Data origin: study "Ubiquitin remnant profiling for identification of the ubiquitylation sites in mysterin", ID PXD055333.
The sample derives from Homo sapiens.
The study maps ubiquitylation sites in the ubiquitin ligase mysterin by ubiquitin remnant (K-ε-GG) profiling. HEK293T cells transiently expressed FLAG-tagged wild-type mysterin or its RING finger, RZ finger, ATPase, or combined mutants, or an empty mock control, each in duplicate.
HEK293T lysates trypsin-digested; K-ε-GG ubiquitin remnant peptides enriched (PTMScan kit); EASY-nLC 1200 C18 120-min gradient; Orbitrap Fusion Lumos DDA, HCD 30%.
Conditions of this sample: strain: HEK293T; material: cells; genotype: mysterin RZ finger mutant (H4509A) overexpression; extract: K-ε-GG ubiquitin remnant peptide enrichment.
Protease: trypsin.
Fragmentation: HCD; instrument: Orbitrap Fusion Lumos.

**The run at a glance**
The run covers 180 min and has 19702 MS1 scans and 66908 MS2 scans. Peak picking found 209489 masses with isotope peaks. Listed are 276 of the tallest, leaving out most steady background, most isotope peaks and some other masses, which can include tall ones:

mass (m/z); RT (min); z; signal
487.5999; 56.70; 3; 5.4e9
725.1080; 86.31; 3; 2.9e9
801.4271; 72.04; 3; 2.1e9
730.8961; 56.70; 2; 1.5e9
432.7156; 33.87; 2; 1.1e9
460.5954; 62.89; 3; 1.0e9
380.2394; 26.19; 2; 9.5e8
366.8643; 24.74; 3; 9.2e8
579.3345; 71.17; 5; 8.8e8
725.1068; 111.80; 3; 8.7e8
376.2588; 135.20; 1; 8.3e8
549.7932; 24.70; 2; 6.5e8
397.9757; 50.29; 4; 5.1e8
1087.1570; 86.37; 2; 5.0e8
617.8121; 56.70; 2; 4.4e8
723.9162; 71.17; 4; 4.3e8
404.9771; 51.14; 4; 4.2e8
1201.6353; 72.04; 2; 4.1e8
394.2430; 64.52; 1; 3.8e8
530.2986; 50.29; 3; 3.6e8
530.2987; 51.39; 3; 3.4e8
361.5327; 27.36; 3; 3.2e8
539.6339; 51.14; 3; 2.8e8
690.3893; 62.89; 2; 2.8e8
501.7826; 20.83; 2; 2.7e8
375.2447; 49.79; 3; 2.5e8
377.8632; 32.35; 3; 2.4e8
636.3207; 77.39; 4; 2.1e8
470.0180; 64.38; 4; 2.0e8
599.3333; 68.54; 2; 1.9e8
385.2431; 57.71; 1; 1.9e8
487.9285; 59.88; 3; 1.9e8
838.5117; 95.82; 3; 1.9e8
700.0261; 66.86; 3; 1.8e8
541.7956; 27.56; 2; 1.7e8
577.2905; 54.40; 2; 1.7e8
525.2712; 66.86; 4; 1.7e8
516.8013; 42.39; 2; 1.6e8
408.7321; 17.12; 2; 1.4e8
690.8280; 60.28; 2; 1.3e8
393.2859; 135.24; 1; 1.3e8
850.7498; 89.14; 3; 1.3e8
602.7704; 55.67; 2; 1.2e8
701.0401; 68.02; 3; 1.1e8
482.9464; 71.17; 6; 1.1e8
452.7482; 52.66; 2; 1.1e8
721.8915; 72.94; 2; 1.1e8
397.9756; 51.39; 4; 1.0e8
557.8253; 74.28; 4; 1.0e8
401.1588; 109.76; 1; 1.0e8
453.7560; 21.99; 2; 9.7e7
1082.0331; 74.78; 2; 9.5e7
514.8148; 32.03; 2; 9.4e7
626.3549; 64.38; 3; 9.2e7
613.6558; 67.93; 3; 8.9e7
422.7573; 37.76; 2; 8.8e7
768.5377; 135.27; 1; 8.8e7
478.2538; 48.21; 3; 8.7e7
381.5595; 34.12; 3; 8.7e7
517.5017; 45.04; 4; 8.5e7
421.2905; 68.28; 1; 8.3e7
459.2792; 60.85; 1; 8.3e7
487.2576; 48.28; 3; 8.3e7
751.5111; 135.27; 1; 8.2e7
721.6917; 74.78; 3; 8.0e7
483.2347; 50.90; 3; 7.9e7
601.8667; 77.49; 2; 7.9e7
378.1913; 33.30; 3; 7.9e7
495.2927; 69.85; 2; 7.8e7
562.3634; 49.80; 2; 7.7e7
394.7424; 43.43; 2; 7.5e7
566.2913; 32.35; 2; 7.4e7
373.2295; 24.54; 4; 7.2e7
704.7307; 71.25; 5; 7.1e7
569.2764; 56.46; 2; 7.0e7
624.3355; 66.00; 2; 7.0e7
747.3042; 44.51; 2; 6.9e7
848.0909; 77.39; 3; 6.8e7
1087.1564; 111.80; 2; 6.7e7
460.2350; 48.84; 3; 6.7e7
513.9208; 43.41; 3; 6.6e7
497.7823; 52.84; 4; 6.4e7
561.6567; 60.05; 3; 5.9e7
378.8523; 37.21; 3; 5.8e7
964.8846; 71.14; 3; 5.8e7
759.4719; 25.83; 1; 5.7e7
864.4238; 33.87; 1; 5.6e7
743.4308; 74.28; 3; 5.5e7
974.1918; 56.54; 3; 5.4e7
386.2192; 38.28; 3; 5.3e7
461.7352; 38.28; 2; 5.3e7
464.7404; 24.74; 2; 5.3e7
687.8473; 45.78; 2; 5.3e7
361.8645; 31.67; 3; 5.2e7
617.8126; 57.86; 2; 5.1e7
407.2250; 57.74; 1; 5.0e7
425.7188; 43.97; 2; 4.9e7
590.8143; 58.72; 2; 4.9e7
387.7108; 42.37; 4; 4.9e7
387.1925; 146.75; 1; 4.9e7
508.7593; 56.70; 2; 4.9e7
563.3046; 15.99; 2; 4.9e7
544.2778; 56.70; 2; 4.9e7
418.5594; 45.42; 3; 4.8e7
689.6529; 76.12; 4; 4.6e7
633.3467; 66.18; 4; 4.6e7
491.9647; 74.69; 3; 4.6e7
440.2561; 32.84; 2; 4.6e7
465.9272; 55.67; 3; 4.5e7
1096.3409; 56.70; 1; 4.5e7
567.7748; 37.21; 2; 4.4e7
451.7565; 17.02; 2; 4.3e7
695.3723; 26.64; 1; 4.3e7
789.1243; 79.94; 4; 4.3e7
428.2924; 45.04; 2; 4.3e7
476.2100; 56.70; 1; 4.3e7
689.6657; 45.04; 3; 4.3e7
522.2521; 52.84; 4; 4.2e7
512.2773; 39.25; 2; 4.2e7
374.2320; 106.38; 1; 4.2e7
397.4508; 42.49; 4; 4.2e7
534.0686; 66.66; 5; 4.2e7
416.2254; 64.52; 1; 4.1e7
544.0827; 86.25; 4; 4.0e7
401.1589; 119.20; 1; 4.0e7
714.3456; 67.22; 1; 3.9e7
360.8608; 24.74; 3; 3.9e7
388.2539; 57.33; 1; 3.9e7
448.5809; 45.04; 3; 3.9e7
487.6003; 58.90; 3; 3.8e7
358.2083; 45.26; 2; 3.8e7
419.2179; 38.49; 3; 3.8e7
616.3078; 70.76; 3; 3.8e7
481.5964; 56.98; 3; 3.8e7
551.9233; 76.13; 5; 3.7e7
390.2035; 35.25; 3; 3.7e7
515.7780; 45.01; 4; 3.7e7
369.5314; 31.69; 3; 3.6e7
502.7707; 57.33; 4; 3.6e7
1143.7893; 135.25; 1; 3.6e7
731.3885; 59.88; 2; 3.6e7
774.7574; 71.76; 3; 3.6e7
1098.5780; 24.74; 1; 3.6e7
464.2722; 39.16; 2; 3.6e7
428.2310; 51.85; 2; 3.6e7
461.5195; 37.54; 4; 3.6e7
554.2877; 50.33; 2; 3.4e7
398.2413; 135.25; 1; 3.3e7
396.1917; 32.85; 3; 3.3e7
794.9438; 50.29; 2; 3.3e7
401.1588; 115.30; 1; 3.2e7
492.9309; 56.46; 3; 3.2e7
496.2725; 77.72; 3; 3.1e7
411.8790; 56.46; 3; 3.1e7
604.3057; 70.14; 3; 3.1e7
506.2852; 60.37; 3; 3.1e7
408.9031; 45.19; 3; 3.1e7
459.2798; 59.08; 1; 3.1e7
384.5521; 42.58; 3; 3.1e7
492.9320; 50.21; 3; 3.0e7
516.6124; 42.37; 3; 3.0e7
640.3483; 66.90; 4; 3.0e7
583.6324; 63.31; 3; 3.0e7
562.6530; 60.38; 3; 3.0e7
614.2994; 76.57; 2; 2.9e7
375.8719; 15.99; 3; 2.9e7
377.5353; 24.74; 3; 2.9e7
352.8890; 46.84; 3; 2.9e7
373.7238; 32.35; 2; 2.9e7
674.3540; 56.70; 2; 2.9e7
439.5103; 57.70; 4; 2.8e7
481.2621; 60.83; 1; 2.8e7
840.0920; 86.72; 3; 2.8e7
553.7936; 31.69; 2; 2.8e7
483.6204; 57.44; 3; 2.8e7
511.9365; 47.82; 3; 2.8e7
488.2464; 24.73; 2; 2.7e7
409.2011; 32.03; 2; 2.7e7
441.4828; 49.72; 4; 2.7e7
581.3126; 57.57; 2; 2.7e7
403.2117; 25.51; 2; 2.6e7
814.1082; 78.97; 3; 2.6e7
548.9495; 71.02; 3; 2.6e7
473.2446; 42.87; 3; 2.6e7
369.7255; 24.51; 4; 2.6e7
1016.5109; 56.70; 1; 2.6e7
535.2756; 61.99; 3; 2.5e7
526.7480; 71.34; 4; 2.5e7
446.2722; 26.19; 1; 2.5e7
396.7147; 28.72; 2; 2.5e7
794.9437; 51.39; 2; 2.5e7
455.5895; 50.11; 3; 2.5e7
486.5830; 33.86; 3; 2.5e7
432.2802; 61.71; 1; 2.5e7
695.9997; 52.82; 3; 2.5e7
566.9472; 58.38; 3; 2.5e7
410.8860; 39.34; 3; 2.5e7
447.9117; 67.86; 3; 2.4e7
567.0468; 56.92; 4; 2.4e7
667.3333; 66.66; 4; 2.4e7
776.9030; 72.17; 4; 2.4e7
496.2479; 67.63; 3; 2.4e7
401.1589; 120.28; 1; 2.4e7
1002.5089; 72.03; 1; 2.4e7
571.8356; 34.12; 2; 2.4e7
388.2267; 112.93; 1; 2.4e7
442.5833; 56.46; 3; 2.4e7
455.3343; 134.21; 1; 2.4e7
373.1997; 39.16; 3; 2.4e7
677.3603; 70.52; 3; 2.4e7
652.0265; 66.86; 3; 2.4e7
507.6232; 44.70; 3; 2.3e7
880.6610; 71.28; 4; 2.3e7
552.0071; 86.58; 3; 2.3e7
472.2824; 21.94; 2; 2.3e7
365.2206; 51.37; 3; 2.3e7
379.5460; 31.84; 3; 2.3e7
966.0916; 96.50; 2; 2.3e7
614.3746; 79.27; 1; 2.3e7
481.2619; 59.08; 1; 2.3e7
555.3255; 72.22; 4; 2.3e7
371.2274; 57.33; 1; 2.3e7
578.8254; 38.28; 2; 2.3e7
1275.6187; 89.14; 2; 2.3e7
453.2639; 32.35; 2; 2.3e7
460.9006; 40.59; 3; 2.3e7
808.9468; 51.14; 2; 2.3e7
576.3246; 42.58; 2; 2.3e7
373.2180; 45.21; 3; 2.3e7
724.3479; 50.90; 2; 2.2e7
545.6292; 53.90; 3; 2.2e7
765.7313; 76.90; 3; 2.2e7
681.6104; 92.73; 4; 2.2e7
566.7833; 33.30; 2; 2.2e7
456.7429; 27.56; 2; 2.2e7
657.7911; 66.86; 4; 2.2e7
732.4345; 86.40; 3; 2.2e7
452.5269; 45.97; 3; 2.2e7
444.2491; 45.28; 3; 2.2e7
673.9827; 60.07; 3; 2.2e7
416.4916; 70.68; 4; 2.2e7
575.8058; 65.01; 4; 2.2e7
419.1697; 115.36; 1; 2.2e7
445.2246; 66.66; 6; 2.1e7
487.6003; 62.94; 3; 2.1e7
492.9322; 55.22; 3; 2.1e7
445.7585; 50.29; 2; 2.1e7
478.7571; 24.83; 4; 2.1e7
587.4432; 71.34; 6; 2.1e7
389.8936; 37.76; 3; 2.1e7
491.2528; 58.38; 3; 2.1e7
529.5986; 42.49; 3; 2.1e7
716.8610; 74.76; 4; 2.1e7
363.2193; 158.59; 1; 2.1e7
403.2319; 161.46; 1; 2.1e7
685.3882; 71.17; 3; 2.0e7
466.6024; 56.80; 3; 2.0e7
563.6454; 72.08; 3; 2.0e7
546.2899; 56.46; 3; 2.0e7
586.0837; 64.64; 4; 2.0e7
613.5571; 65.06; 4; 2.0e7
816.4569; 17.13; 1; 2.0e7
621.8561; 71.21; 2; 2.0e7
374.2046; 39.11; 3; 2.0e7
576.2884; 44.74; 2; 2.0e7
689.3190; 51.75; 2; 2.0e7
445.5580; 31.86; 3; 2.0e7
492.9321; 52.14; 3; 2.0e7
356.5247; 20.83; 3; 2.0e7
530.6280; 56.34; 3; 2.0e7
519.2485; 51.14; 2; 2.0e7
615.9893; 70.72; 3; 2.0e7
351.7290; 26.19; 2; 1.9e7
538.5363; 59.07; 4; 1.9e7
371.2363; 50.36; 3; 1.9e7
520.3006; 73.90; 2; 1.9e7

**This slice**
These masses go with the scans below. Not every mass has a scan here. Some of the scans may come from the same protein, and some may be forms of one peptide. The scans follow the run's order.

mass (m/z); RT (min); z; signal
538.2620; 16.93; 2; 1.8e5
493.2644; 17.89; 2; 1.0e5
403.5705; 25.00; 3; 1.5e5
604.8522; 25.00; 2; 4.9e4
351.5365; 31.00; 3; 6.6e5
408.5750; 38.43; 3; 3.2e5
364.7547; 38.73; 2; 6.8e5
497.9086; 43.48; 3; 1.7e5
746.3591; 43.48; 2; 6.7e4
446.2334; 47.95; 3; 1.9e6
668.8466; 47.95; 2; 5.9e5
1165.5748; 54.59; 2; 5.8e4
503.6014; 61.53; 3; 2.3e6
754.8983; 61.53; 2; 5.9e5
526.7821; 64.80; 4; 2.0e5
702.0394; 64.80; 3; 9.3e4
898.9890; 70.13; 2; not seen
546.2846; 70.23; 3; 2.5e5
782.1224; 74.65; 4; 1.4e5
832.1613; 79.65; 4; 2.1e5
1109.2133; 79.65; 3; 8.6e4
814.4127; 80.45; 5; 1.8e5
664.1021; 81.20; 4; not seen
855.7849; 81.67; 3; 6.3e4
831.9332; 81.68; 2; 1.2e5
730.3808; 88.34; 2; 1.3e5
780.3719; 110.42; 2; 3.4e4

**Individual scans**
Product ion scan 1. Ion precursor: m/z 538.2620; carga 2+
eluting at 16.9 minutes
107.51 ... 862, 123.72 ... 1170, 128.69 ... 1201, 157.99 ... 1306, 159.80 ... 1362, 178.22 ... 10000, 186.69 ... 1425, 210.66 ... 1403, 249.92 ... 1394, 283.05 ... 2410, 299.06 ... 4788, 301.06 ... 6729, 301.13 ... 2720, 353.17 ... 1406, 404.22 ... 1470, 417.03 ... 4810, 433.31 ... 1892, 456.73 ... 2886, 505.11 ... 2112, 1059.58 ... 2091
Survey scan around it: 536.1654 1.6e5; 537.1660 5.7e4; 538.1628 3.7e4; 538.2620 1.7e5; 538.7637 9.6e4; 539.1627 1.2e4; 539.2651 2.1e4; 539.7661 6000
Shortlist:
1. YHEK(gg)AADK - 55%
2. YHEKAADK(gg) - 10%
The peaks do not settle the modification site.
From: Saccharopine dehydrogenase-like oxidoreductase (SCCPDH, Q8NBX0), if the peptide is right
Peaks accounted for (top candidate): 404.22 y4+; 456.73 y7++; 301.13 b2+

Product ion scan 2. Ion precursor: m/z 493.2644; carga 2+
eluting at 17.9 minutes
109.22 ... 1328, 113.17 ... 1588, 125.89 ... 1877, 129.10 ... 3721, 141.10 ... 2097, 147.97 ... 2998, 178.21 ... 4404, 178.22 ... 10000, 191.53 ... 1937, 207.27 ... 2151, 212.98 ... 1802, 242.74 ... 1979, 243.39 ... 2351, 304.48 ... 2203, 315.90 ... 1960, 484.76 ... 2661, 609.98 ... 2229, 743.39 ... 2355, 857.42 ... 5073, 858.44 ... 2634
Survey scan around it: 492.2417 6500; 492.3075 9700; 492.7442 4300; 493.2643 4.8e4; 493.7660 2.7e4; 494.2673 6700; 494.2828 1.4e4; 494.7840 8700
Shortlist:
1. KNGWPLDR - 80%
From: Dynein axonemal heavy chain 10 (DNAH10, Q8IVF4), if the peptide is right
Peaks accounted for: 743.39 y6+; 857.42 y7+; 484.76 p-NH3++

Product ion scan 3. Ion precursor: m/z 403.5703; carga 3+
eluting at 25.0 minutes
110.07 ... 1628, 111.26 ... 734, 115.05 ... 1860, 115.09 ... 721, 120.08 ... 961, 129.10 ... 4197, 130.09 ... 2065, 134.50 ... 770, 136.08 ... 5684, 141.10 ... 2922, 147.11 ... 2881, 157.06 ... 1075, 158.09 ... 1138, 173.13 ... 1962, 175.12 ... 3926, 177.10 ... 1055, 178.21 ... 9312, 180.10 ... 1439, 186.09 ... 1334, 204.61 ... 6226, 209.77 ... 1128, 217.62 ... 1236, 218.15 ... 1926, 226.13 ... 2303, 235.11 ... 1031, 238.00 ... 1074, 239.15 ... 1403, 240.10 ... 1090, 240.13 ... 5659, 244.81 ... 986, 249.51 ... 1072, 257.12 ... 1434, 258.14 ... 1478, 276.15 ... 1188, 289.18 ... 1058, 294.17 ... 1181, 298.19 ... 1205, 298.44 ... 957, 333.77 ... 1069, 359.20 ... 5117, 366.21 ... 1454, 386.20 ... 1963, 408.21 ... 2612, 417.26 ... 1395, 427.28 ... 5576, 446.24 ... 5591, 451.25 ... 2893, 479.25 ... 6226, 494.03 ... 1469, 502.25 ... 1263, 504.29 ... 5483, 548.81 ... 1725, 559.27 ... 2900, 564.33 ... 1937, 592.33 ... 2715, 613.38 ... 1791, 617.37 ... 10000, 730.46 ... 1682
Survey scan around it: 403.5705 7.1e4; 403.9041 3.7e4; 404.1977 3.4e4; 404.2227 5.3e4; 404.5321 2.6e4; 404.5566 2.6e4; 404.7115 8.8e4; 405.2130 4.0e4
Shortlist:
1. RHNALLSK(gg)R - 99%
From: Transmembrane protein 192 (TMEM192, Q8IY95)
Peaks accounted for: 175.12 y1+; 417.26 y2+; 504.29 y3+; 617.37 y4+; 730.46 y5+; 294.17 b2+; 408.21 b3+; 204.61 b3++; 479.25 b4+; 240.13 b4++; 592.33 b5+; 158.09 y1-NH3+; 276.15 b2-H2O+; 451.25 a4+; 564.33 a5+; 110.07 H immonium

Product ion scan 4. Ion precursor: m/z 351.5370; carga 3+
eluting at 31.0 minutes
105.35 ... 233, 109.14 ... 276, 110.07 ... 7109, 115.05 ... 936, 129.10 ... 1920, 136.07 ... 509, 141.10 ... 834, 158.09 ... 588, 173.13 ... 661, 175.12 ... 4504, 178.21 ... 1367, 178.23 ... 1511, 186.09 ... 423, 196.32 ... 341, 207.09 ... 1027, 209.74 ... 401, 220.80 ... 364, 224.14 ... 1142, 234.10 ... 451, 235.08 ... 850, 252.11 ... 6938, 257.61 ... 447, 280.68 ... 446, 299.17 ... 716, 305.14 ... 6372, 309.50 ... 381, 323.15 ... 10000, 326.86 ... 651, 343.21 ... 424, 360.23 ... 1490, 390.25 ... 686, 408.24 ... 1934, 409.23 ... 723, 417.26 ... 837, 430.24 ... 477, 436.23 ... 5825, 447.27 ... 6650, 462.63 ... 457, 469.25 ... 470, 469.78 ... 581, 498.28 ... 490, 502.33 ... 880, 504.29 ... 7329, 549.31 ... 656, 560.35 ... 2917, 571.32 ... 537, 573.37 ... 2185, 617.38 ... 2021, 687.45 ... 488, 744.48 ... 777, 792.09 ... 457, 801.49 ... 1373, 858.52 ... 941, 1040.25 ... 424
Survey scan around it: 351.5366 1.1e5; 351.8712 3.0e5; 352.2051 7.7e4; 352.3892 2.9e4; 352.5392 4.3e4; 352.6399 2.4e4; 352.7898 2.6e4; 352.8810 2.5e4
Against scan 3, this peptide measures about 156.10 Da lighter. Shared peaks include scan 3's y1+, y2+, y3+ and y4+. Shifted by that mass: that scan's b3+ to 252.11 (b2+ here), b4+ to 323.15 (b3+ here), b5+ to 436.23 (b4+ here).
Shortlist:
1. HNALLSK(gg)R - 99%
From: Transmembrane protein 192 (TMEM192, Q8IY95)
Peaks accounted for: 175.12 y1+; 417.26 y2+; 504.29 y3+; 617.38 y4+; 801.49 y6+; 252.11 b2+; 323.15 b3+; 436.23 b4+; 549.31 b5+; 158.09 y1-NH3+; 234.10 b2-H2O+; 235.08 b2-NH3+; 305.14 b3-H2O+; 408.24 a4+; 186.09 int. NA; 299.17 int. NAL; 110.07 H immonium

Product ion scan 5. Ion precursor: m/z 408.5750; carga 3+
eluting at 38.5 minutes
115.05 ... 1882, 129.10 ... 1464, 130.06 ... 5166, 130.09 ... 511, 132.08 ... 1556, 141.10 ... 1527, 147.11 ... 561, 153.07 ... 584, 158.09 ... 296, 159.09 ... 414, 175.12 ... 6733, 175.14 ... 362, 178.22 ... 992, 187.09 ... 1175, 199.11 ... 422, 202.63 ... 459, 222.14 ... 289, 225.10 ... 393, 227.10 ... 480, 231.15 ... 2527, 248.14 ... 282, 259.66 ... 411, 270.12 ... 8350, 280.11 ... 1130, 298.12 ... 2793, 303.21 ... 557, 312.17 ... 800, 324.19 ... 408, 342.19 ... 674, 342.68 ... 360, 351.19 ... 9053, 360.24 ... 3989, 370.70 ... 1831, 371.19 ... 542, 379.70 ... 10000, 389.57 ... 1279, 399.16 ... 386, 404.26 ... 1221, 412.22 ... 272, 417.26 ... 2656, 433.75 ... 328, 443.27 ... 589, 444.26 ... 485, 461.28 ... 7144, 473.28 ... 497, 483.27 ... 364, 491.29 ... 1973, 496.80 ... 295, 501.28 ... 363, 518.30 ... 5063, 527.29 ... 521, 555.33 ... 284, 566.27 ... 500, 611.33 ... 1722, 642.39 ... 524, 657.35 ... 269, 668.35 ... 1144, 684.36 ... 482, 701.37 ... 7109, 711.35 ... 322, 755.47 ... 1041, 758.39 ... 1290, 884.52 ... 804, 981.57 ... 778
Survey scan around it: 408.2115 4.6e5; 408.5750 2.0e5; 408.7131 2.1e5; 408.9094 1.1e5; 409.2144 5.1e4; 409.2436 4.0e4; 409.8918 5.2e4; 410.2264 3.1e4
Shortlist:
1. K(gg)PELERPIK - 90%
From: Large neutral amino acids transporter small subunit 1 (SLC7A5, Q01650)
Peaks accounted for: 147.11 y1+; 642.39 y5+; 755.47 y6+; 884.52 y7+; 981.57 y8+; 491.29 y8++; 129.10 y1-H2O+; 130.09 y1-NH3+; 433.75 y7-H2O++

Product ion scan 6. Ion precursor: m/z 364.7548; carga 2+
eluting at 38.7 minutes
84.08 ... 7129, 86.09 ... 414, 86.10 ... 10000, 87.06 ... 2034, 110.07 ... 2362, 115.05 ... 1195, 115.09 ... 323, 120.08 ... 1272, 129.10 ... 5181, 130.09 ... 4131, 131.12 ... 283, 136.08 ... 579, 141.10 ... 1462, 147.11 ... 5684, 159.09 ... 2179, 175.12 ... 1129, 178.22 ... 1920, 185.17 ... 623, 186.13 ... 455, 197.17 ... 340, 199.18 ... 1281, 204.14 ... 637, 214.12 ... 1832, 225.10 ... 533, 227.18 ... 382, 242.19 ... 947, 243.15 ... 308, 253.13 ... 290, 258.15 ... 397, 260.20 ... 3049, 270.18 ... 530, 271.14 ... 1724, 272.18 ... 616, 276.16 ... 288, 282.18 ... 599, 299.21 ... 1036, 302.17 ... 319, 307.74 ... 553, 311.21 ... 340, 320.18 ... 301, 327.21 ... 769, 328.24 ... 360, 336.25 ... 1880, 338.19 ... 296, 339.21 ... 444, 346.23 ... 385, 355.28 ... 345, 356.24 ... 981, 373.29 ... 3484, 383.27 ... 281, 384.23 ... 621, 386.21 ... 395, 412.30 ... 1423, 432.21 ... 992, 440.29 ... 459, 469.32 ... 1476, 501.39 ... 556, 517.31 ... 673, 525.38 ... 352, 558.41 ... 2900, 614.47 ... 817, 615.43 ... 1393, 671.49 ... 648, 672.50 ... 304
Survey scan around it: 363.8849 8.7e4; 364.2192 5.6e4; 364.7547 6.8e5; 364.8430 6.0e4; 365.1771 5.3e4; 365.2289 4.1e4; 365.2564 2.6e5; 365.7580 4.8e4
Shortlist: unassigned

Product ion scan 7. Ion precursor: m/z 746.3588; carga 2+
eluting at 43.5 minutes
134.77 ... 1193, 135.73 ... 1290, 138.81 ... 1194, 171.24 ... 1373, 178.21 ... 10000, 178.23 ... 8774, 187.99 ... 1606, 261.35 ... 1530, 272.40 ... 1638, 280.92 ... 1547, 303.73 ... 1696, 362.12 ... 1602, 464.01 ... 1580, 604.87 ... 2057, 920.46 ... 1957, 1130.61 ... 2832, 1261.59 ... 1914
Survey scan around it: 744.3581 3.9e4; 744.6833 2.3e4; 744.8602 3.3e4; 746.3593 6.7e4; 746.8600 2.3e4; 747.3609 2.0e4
Shortlist:
1. C(cam)SNPLDTSVK(gg)EK - 50%
2. C(cam)SNPLDTSVKEK(gg) - 5%
The peaks do not settle the modification site.
From: CTP synthase 1 (CTPS1, P17812), if the peptide is right
Peaks accounted for (top candidate): 920.46 y7+; 1130.61 y9+; 362.12 b3+

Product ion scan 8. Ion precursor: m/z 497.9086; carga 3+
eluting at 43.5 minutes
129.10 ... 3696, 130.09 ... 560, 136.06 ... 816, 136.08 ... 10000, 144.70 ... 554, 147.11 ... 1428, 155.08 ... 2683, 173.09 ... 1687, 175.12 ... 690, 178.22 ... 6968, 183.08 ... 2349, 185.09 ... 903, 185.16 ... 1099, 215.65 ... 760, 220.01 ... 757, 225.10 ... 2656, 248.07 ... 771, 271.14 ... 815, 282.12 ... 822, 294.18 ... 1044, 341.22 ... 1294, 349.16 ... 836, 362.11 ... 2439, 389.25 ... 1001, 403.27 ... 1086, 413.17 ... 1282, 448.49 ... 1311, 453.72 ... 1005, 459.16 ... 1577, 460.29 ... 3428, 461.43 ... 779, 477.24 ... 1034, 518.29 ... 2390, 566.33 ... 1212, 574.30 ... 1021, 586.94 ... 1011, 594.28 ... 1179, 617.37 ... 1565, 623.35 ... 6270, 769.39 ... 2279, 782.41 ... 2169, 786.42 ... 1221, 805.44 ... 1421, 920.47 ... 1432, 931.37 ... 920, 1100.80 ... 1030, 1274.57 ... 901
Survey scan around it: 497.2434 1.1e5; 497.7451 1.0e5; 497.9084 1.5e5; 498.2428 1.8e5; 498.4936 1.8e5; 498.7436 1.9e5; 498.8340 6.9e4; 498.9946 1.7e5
Shortlist:
1. C(cam)SNPLDTSVK(gg)EK - 99%
From: CTP synthase 1 (CTPS1, P17812)
Peaks accounted for: 147.11 y1+; 518.29 y3+; 617.37 y4+; 805.44 y6+; 920.47 y7+; 248.07 b2+; 362.11 b3+; 459.16 b4+; 129.10 y1-H2O+; 130.09 y1-NH3+

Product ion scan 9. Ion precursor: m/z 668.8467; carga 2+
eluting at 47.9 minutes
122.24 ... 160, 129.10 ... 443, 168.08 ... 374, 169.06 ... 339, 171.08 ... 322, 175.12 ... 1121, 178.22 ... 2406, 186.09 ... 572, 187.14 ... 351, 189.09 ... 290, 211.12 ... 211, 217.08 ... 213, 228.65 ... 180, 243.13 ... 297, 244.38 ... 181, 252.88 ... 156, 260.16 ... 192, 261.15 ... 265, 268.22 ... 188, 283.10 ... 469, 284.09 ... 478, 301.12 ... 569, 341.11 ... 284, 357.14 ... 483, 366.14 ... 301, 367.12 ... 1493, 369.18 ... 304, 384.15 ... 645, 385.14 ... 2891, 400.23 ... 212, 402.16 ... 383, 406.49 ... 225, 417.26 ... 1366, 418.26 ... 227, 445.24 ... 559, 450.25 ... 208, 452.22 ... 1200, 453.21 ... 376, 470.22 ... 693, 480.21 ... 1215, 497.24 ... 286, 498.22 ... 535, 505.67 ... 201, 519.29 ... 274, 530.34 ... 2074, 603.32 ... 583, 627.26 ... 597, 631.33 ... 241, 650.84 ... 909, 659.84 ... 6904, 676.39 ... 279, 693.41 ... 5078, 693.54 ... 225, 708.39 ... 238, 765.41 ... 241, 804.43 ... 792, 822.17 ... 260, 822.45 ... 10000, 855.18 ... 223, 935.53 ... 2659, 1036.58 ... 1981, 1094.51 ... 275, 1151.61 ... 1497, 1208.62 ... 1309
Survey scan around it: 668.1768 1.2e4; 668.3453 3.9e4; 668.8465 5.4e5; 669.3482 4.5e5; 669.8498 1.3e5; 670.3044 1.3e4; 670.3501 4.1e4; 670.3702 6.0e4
Shortlist:
1. QGDTIEYLK(gg)R - 99%
From: Transmembrane protein 192 (TMEM192, Q8IY95)
Peaks accounted for: 175.12 y1+; 417.26 y2+; 530.34 y3+; 693.41 y4+; 822.45 y5+; 935.53 y6+; 1036.58 y7+; 1151.61 y8+; 1208.62 y9+; 186.09 b2+; 301.12 b3+; 402.16 b4+; 400.23 y2-NH3+; 804.43 y5-H2O+; 168.08 b2-H2O+; 169.06 b2-NH3+; 283.10 b3-H2O+; 284.09 b3-NH3+; 384.15 b4-H2O+; 385.14 b4-NH3+; 497.24 b5-H2O+; 498.22 b5-NH3+; 627.26 b6-NH3+; 659.84 p-H2O++; 189.09 int. DT-CO; 217.08 int. DT; 243.13 int. IE; 519.29 int. YLK(gg)

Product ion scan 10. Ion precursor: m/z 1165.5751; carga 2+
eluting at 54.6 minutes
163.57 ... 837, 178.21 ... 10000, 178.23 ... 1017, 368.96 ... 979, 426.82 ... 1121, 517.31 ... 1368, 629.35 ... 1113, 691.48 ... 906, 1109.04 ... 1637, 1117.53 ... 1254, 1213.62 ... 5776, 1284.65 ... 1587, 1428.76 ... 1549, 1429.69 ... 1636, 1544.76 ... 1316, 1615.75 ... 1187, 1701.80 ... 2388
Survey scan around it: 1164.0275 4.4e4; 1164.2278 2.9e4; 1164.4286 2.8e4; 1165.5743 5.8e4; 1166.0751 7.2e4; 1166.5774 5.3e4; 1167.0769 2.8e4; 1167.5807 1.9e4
Shortlist:
1. MLAAK(gg)SADGSAPAGEGEGVTLQR - 60%
From: Large neutral amino acids transporter small subunit 1 (SLC7A5, Q01650), if the peptide is right
Peaks accounted for: 517.31 y4+; 1213.62 y12+; 1284.65 y13+; 1701.80 y18+; 629.35 b5+; 1117.53 b11+

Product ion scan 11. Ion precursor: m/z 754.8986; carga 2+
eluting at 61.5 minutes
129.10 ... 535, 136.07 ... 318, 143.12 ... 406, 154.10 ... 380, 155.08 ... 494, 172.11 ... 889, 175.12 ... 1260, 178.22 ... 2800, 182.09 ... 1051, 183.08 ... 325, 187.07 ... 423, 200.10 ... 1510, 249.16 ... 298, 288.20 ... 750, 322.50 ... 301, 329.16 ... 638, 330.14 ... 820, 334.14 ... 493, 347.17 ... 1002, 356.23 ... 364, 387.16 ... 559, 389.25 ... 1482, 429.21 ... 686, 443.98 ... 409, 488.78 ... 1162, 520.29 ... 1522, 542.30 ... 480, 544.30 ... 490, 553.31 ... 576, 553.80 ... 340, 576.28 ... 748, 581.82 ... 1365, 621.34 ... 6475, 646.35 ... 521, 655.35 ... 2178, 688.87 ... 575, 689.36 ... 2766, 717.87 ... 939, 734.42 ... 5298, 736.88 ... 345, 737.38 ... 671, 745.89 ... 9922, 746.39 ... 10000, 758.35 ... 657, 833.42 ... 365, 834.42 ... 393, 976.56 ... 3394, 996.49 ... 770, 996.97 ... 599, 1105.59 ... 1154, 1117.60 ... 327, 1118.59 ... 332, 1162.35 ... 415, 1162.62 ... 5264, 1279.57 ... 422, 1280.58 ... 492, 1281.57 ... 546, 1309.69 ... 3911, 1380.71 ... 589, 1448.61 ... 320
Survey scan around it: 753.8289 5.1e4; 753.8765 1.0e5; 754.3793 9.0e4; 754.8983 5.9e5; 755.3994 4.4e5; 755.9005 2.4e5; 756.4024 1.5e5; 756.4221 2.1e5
Shortlist:
1. QAFGEK(gg)ITMTIR - 99%
From: Syntenin-1 (SDCBP, O00560)
Peaks accounted for: 175.12 y1+; 288.20 y2+; 389.25 y3+; 520.29 y4+; 621.34 y5+; 734.42 y6+; 976.56 y7+; 488.78 y7++; 1105.59 y8+; 553.31 y8++; 1162.62 y9+; 581.82 y9++; 1309.69 y10+; 655.35 y10++; 1380.71 y11+; 200.10 b2+; 347.17 b3+; 544.30 y8-H2O++; 646.35 y10-H2O++; 182.09 b2-H2O+; 183.08 b2-NH3+; 329.16 b3-H2O+; 330.14 b3-NH3+; 387.16 b4-NH3+; 758.35 b6-NH3+; 172.11 a2+; 745.89 p-H2O++; 746.39 p-NH3++; 187.07 int. GE; 334.14 int. FGE; 356.23 int. K(gg)I; 429.21 int. GEK(gg); 576.28 int. FGEK(gg)

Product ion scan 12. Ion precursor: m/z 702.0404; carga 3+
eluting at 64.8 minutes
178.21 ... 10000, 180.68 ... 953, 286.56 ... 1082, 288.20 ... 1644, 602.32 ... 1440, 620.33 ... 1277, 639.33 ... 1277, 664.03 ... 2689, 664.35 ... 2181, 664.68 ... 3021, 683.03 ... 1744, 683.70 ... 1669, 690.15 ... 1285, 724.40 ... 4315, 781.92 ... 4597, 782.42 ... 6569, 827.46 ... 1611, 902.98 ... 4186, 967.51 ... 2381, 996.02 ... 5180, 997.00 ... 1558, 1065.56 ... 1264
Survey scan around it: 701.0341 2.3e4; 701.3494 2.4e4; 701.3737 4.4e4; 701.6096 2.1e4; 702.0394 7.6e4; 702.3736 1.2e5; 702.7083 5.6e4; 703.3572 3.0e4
Shortlist:
1. LGEK(gg)DTSLYRPALEELR - 90%
From: 26S proteasome non-ATPase regulatory subunit 2 (PSMD2, Q13200)
Peaks accounted for: 288.20 y2+; 827.46 y7+; 724.40 y12++; 781.92 y13++; 902.98 y14++; 967.51 y15++; 996.02 y16++; 639.33 b10++; 782.42 y13++ M+1

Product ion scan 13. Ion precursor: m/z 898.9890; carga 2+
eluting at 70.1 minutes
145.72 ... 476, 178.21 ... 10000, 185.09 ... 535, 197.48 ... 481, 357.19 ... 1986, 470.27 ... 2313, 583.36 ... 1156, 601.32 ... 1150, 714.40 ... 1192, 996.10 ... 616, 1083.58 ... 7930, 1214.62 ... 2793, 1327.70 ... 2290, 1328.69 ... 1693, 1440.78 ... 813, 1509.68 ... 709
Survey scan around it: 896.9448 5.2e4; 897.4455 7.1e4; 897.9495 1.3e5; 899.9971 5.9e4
Shortlist:
1. GGK(gg)IIMPPSALDQLSR - 90%
From: Ubiquitin recognition factor in ER-associated degradation protein 1 (UFD1, Q92890)
Peaks accounted for: 1083.58 y10+; 1214.62 y11+; 1327.70 y12+; 357.19 b3+; 470.27 b4+; 583.36 b5+; 714.40 b6+

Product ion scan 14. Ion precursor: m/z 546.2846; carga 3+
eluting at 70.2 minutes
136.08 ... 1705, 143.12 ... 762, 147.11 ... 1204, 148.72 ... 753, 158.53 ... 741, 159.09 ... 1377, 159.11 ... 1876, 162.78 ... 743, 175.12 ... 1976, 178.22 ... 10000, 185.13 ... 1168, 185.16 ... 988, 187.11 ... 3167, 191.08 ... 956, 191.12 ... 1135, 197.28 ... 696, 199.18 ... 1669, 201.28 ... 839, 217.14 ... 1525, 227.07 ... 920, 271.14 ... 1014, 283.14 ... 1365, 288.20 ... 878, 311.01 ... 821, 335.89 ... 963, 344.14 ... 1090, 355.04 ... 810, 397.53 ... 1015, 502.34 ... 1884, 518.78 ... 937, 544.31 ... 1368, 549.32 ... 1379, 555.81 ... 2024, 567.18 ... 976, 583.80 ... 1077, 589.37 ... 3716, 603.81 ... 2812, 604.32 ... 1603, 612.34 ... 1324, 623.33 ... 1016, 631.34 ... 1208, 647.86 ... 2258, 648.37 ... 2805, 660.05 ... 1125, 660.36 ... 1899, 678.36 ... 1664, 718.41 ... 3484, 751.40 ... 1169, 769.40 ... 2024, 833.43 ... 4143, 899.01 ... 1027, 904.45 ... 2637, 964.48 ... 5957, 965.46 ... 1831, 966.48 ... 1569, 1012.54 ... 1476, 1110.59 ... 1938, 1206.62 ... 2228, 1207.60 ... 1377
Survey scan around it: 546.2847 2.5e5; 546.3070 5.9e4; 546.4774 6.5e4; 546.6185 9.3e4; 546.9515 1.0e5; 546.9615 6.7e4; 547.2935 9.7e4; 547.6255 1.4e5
Shortlist:
1. VSMLK(gg)MDESTLLR - 99%
From: TraB domain-containing protein (TRABD, Q9H4I3)
Peaks accounted for: 175.12 y1+; 288.20 y2+; 502.34 y4+; 589.37 y5+; 718.41 y6+; 833.43 y7+; 964.48 y8+; 1206.62 y9+; 603.81 y9++; 660.36 y10++; 769.40 y12++; 187.11 b2+; 159.11 a2+

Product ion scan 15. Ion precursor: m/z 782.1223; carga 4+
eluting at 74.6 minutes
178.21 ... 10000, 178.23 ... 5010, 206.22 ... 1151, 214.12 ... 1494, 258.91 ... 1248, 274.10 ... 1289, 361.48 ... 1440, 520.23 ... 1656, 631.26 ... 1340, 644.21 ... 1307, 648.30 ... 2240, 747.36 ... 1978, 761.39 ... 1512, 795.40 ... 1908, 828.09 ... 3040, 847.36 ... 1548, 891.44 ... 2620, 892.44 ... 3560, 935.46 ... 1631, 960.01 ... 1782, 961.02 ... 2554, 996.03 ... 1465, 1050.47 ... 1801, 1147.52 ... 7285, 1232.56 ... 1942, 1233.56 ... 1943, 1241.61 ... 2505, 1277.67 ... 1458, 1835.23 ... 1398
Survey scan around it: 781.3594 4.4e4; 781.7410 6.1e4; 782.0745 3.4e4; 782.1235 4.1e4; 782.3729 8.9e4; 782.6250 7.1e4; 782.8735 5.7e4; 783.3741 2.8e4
Shortlist:
1. GSGQGDSLYPVGYLDK(gg)QVPDTSVQETDR - 60%
From: ER membrane protein complex subunit 4 (EMC4, Q5J8M3), if the peptide is right
Peaks accounted for: 520.23 y4+; 648.30 y5+; 747.36 y6+; 935.46 y8+; 1050.47 y9+; 1147.52 y10+; 631.26 y5-NH3+; 847.36 b9-H2O+

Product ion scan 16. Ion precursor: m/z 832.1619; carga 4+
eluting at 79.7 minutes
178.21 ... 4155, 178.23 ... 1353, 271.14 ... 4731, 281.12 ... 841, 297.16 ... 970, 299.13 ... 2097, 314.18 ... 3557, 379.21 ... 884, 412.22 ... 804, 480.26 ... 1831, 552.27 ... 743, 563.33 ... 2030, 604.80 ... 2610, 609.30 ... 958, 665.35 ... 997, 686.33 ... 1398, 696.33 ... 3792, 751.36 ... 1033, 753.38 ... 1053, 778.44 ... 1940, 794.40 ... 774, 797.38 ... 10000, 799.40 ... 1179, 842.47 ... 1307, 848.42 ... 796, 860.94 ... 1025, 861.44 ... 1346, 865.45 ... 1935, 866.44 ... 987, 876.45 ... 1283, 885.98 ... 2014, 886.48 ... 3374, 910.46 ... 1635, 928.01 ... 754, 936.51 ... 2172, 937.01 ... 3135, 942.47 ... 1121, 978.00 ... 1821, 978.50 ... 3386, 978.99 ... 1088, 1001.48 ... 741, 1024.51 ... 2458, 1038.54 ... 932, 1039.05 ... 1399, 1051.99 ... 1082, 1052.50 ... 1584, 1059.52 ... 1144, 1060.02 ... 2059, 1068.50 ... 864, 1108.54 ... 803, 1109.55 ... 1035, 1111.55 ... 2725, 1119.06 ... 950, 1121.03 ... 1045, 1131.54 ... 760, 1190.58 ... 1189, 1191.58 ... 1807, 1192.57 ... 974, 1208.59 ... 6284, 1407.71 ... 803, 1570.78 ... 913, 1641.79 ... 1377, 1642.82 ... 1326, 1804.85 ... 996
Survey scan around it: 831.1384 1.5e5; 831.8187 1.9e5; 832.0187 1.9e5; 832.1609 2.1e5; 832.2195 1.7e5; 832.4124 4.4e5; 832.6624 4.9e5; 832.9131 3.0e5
Shortlist:
1. AK(gg)PEPDILEEEK(gg)IYAYPSNITSETGFR - 90%
From: Transmembrane protein 192 (TMEM192, Q8IY95)
Peaks accounted for: 379.21 y3+; 480.26 y4+; 609.30 y5+; 696.33 y6+; 797.38 y7+; 910.46 y8+; 1024.51 y9+; 1111.55 y10+; 1208.59 y11+; 604.80 y11++; 686.33 y12++; 314.18 b2+; 865.45 b7+; 860.94 b13++; 942.47 b14++; 978.00 b15++; 1059.52 b16++; 1190.58 y11-H2O+; 297.16 b2-NH3+; 848.42 b7-NH3+; 281.12 int. PSN-H2O; 299.13 int. PSN; 412.22 int. PSNI; 665.35 int. PEPDIL; 861.44 b13++ M+1; 978.50 b15++ M+1; 1060.02 b16++ M+1

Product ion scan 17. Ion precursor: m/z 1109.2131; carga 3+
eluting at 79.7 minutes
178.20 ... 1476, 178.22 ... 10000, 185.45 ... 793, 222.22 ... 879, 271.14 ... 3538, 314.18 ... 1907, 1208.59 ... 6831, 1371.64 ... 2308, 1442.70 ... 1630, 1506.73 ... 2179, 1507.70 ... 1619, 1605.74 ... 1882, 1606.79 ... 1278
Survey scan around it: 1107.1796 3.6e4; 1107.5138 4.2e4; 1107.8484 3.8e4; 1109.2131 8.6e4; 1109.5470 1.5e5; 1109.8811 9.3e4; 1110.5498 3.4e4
Shortlist:
1. AK(gg)PEPDILEEEK(gg)IYAYPSNITSETGFR - 35%
From: Transmembrane protein 192 (TMEM192, Q8IY95), if the peptide is right
Peaks accounted for: 1208.59 y11+; 1371.64 y12+; 1442.70 y13+; 1506.73 y25++; 314.18 b2+

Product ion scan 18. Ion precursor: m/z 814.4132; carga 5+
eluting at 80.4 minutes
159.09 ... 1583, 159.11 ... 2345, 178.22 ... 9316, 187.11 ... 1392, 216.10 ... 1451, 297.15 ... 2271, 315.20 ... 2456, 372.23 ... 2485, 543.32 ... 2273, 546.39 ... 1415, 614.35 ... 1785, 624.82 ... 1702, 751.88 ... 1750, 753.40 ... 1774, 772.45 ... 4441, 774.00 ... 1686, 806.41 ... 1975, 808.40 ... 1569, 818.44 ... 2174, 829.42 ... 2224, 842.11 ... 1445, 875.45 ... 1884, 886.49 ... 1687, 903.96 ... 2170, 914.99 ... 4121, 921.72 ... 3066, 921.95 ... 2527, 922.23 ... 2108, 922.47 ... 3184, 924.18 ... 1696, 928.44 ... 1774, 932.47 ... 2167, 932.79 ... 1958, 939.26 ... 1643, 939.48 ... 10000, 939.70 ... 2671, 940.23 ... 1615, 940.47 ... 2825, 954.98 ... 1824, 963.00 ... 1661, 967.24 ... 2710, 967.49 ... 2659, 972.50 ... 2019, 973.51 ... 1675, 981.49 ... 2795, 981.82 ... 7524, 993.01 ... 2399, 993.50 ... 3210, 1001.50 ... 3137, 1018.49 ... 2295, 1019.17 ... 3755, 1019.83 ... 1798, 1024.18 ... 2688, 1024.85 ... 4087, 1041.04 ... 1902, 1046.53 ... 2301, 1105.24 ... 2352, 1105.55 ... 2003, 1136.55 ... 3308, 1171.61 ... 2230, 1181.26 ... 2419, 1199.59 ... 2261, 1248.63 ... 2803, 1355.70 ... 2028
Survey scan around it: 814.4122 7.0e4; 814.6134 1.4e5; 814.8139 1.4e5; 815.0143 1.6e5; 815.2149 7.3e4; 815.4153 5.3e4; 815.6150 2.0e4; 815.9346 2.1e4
Shortlist:
1. VSQAAADLK(gg)QFC(cam)LQNAQHDPLLTGVSSSTNPFRPQK - 90%
From: Guanine nucleotide-binding protein G(I)/G(S)/G(O) subunit gamma-5 (GNG5, P63218) (or a close relative)
Peaks accounted for: 372.23 y3+; 772.45 y6+; 886.49 y7+; 1248.63 y11+; 624.82 y11++; 753.40 y14++; 914.99 y17++; 972.50 y18++; 1041.04 y19++; 932.47 y25+++; 981.49 y26+++; 1024.18 y27+++; 187.11 b2+; 297.15 b3-H2O+; 921.95 b16-NH3++; 159.11 a2+; 981.82 y26+++ M+1

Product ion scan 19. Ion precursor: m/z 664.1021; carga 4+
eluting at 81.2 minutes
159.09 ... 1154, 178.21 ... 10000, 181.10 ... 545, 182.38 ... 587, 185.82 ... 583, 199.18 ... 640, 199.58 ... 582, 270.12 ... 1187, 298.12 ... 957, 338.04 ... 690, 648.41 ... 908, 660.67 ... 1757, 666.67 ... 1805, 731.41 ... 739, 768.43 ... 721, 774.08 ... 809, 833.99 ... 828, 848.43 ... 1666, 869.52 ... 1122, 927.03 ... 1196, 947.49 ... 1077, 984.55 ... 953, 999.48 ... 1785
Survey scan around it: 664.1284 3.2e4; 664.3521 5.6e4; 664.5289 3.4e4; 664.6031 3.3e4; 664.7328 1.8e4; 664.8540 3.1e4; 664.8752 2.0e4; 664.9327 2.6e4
Shortlist:
1. EWQELDDAEK(gg)VQREPLLTLVK - 85%
From: 26S proteasome non-ATPase regulatory subunit 2 (PSMD2, Q13200)
Peaks accounted for: 648.41 y11++; 833.99 y13++; 869.52 y14++; 927.03 y15++; 984.55 y16++; 298.12 b2-H2O+; 159.09 W immonium

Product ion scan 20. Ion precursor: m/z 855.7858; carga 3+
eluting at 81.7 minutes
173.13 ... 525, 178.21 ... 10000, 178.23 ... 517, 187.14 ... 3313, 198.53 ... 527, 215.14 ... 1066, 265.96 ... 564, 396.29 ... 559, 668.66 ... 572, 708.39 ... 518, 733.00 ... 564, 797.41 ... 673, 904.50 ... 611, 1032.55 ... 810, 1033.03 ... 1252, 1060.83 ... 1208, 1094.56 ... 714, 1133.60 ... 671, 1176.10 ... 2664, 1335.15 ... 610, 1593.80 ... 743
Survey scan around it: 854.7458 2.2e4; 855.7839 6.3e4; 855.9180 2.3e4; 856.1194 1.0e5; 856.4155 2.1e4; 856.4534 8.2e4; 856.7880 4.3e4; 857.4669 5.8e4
Shortlist:
1. TISSLEEIVEK(gg)QGDTIEYLKR - 55%
From: Transmembrane protein 192 (TMEM192, Q8IY95), if the peptide is right
Peaks accounted for: 708.39 y5+; 1593.80 y12+; 797.41 y12++; 1032.55 y16++; 1176.10 y19++; 215.14 b2+; 187.14 a2+

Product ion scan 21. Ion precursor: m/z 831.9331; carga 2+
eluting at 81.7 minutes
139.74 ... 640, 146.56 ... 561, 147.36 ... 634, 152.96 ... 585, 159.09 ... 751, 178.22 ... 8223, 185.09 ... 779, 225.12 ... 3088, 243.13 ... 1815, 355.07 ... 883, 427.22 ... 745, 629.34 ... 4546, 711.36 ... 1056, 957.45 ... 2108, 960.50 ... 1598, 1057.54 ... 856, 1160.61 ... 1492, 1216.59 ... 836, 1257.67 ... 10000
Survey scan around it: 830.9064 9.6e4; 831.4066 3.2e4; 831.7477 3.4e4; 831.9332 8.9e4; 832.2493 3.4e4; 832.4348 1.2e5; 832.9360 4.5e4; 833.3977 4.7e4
Shortlist:
1. (ac)-SLYPSLEDLK(gg)VDK - 75%
2. (ac)-SLYPSLEDLKVDK(gg) - 15%
The peaks do not settle the modification site.
From: Syntenin-1 (SDCBP, O00560)
Peaks accounted for (top candidate): 960.50 y7+; 1160.61 y9+; 1257.67 y10+; 629.34 y10++; 243.13 b2+; 225.12 b2-H2O+; 185.09 int. PS; 427.22 int. PSLE

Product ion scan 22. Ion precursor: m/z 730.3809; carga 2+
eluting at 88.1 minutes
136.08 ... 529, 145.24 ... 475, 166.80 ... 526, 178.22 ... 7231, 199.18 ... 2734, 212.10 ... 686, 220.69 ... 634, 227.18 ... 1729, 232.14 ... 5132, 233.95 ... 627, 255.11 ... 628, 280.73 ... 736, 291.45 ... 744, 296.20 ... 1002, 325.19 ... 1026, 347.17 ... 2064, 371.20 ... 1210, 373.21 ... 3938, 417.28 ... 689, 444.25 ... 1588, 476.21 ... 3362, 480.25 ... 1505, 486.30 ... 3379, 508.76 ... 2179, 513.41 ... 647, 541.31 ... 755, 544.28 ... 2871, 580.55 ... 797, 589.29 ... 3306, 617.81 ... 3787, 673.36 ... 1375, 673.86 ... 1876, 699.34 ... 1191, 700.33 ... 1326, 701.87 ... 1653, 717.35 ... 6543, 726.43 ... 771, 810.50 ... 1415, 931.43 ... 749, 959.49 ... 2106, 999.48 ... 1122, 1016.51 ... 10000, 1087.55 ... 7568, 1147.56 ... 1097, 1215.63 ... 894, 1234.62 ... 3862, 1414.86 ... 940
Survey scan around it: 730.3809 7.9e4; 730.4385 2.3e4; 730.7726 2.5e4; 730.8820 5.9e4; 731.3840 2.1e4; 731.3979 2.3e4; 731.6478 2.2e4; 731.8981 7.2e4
Shortlist: none found

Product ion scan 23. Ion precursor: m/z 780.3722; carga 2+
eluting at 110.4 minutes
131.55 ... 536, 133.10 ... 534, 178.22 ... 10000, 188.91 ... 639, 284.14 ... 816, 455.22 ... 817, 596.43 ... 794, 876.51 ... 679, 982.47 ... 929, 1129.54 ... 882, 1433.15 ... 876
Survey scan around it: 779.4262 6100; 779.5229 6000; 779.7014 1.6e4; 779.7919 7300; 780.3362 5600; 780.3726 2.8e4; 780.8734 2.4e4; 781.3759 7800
Shortlist:
1. FPWFFSFGYFSK - 60%
From: Saccharopine dehydrogenase-like oxidoreductase (SCCPDH, Q8NBX0), if the peptide is right
Peaks accounted for: 982.47 y8+; 1129.54 y9+

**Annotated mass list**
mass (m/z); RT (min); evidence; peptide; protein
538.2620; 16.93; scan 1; YHEK(gg)AADK (uncertain); SCCPDH, if the peptide is right
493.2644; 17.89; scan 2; KNGWPLDR (uncertain); DNAH10, if the peptide is right
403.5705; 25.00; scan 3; RHNALLSK(gg)R; TMEM192
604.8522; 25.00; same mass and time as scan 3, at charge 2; RHNALLSK(gg)R; TMEM192
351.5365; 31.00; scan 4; HNALLSK(gg)R; TMEM192
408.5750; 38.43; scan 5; K(gg)PELERPIK; SLC7A5
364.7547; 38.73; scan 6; unknown; -
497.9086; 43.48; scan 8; C(cam)SNPLDTSVK(gg)EK; CTPS1
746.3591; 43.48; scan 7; C(cam)SNPLDTSVK(gg)EK (uncertain); CTPS1, if the peptide is right
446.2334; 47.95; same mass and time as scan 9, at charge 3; QGDTIEYLK(gg)R; TMEM192
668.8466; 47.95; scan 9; QGDTIEYLK(gg)R; TMEM192
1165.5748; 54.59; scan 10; MLAAK(gg)SADGSAPAGEGEGVTLQR (uncertain); SLC7A5, if the peptide is right
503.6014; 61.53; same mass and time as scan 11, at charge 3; QAFGEK(gg)ITMTIR; SDCBP
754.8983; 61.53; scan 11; QAFGEK(gg)ITMTIR; SDCBP
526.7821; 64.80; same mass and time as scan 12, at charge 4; LGEK(gg)DTSLYRPALEELR; PSMD2
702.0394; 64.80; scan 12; LGEK(gg)DTSLYRPALEELR; PSMD2
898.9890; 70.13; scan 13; GGK(gg)IIMPPSALDQLSR; UFD1
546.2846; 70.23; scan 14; VSMLK(gg)MDESTLLR; TRABD
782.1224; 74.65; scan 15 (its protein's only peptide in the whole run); GSGQGDSLYPVGYLDK(gg)QVPDTSVQETDR (uncertain); EMC4, if the peptide is right (rests on one peptide)
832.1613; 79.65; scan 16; AK(gg)PEPDILEEEK(gg)IYAYPSNITSETGFR; TMEM192
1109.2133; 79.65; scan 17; AK(gg)PEPDILEEEK(gg)IYAYPSNITSETGFR (only a guess); TMEM192, if the peptide is right
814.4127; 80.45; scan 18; VSQAAADLK(gg)QFC(cam)LQNAQHDPLLTGVSSSTNPFRPQK; GNG5 (or a close relative)
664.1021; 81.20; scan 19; EWQELDDAEK(gg)VQREPLLTLVK; PSMD2
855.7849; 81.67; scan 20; TISSLEEIVEK(gg)QGDTIEYLKR (uncertain); TMEM192, if the peptide is right
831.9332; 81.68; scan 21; (ac)-SLYPSLEDLK(gg)VDK (site uncertain); SDCBP
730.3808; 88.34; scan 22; unknown; -
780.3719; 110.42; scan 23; FPWFFSFGYFSK (uncertain); SCCPDH, if the peptide is right

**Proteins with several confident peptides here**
- Scans 3, 4, 9 and 16: 4 peptides of Transmembrane protein 192 (TMEM192, Q8IY95). These scans cover residues 200-226 and 238-255 of its 271 residues. Scans 17 and 20 may belong here too.
- Scans 11 and 21: 2 peptides of Syntenin-1 (SDCBP, O00560). These scans cover residues 2-14 and 180-191 of its 298 residues.
- Scans 12 and 19: 2 peptides of 26S proteasome non-ATPase regulatory subunit 2 (PSMD2, Q13200). These scans cover residues 63-79 and 169-189 of its 908 residues.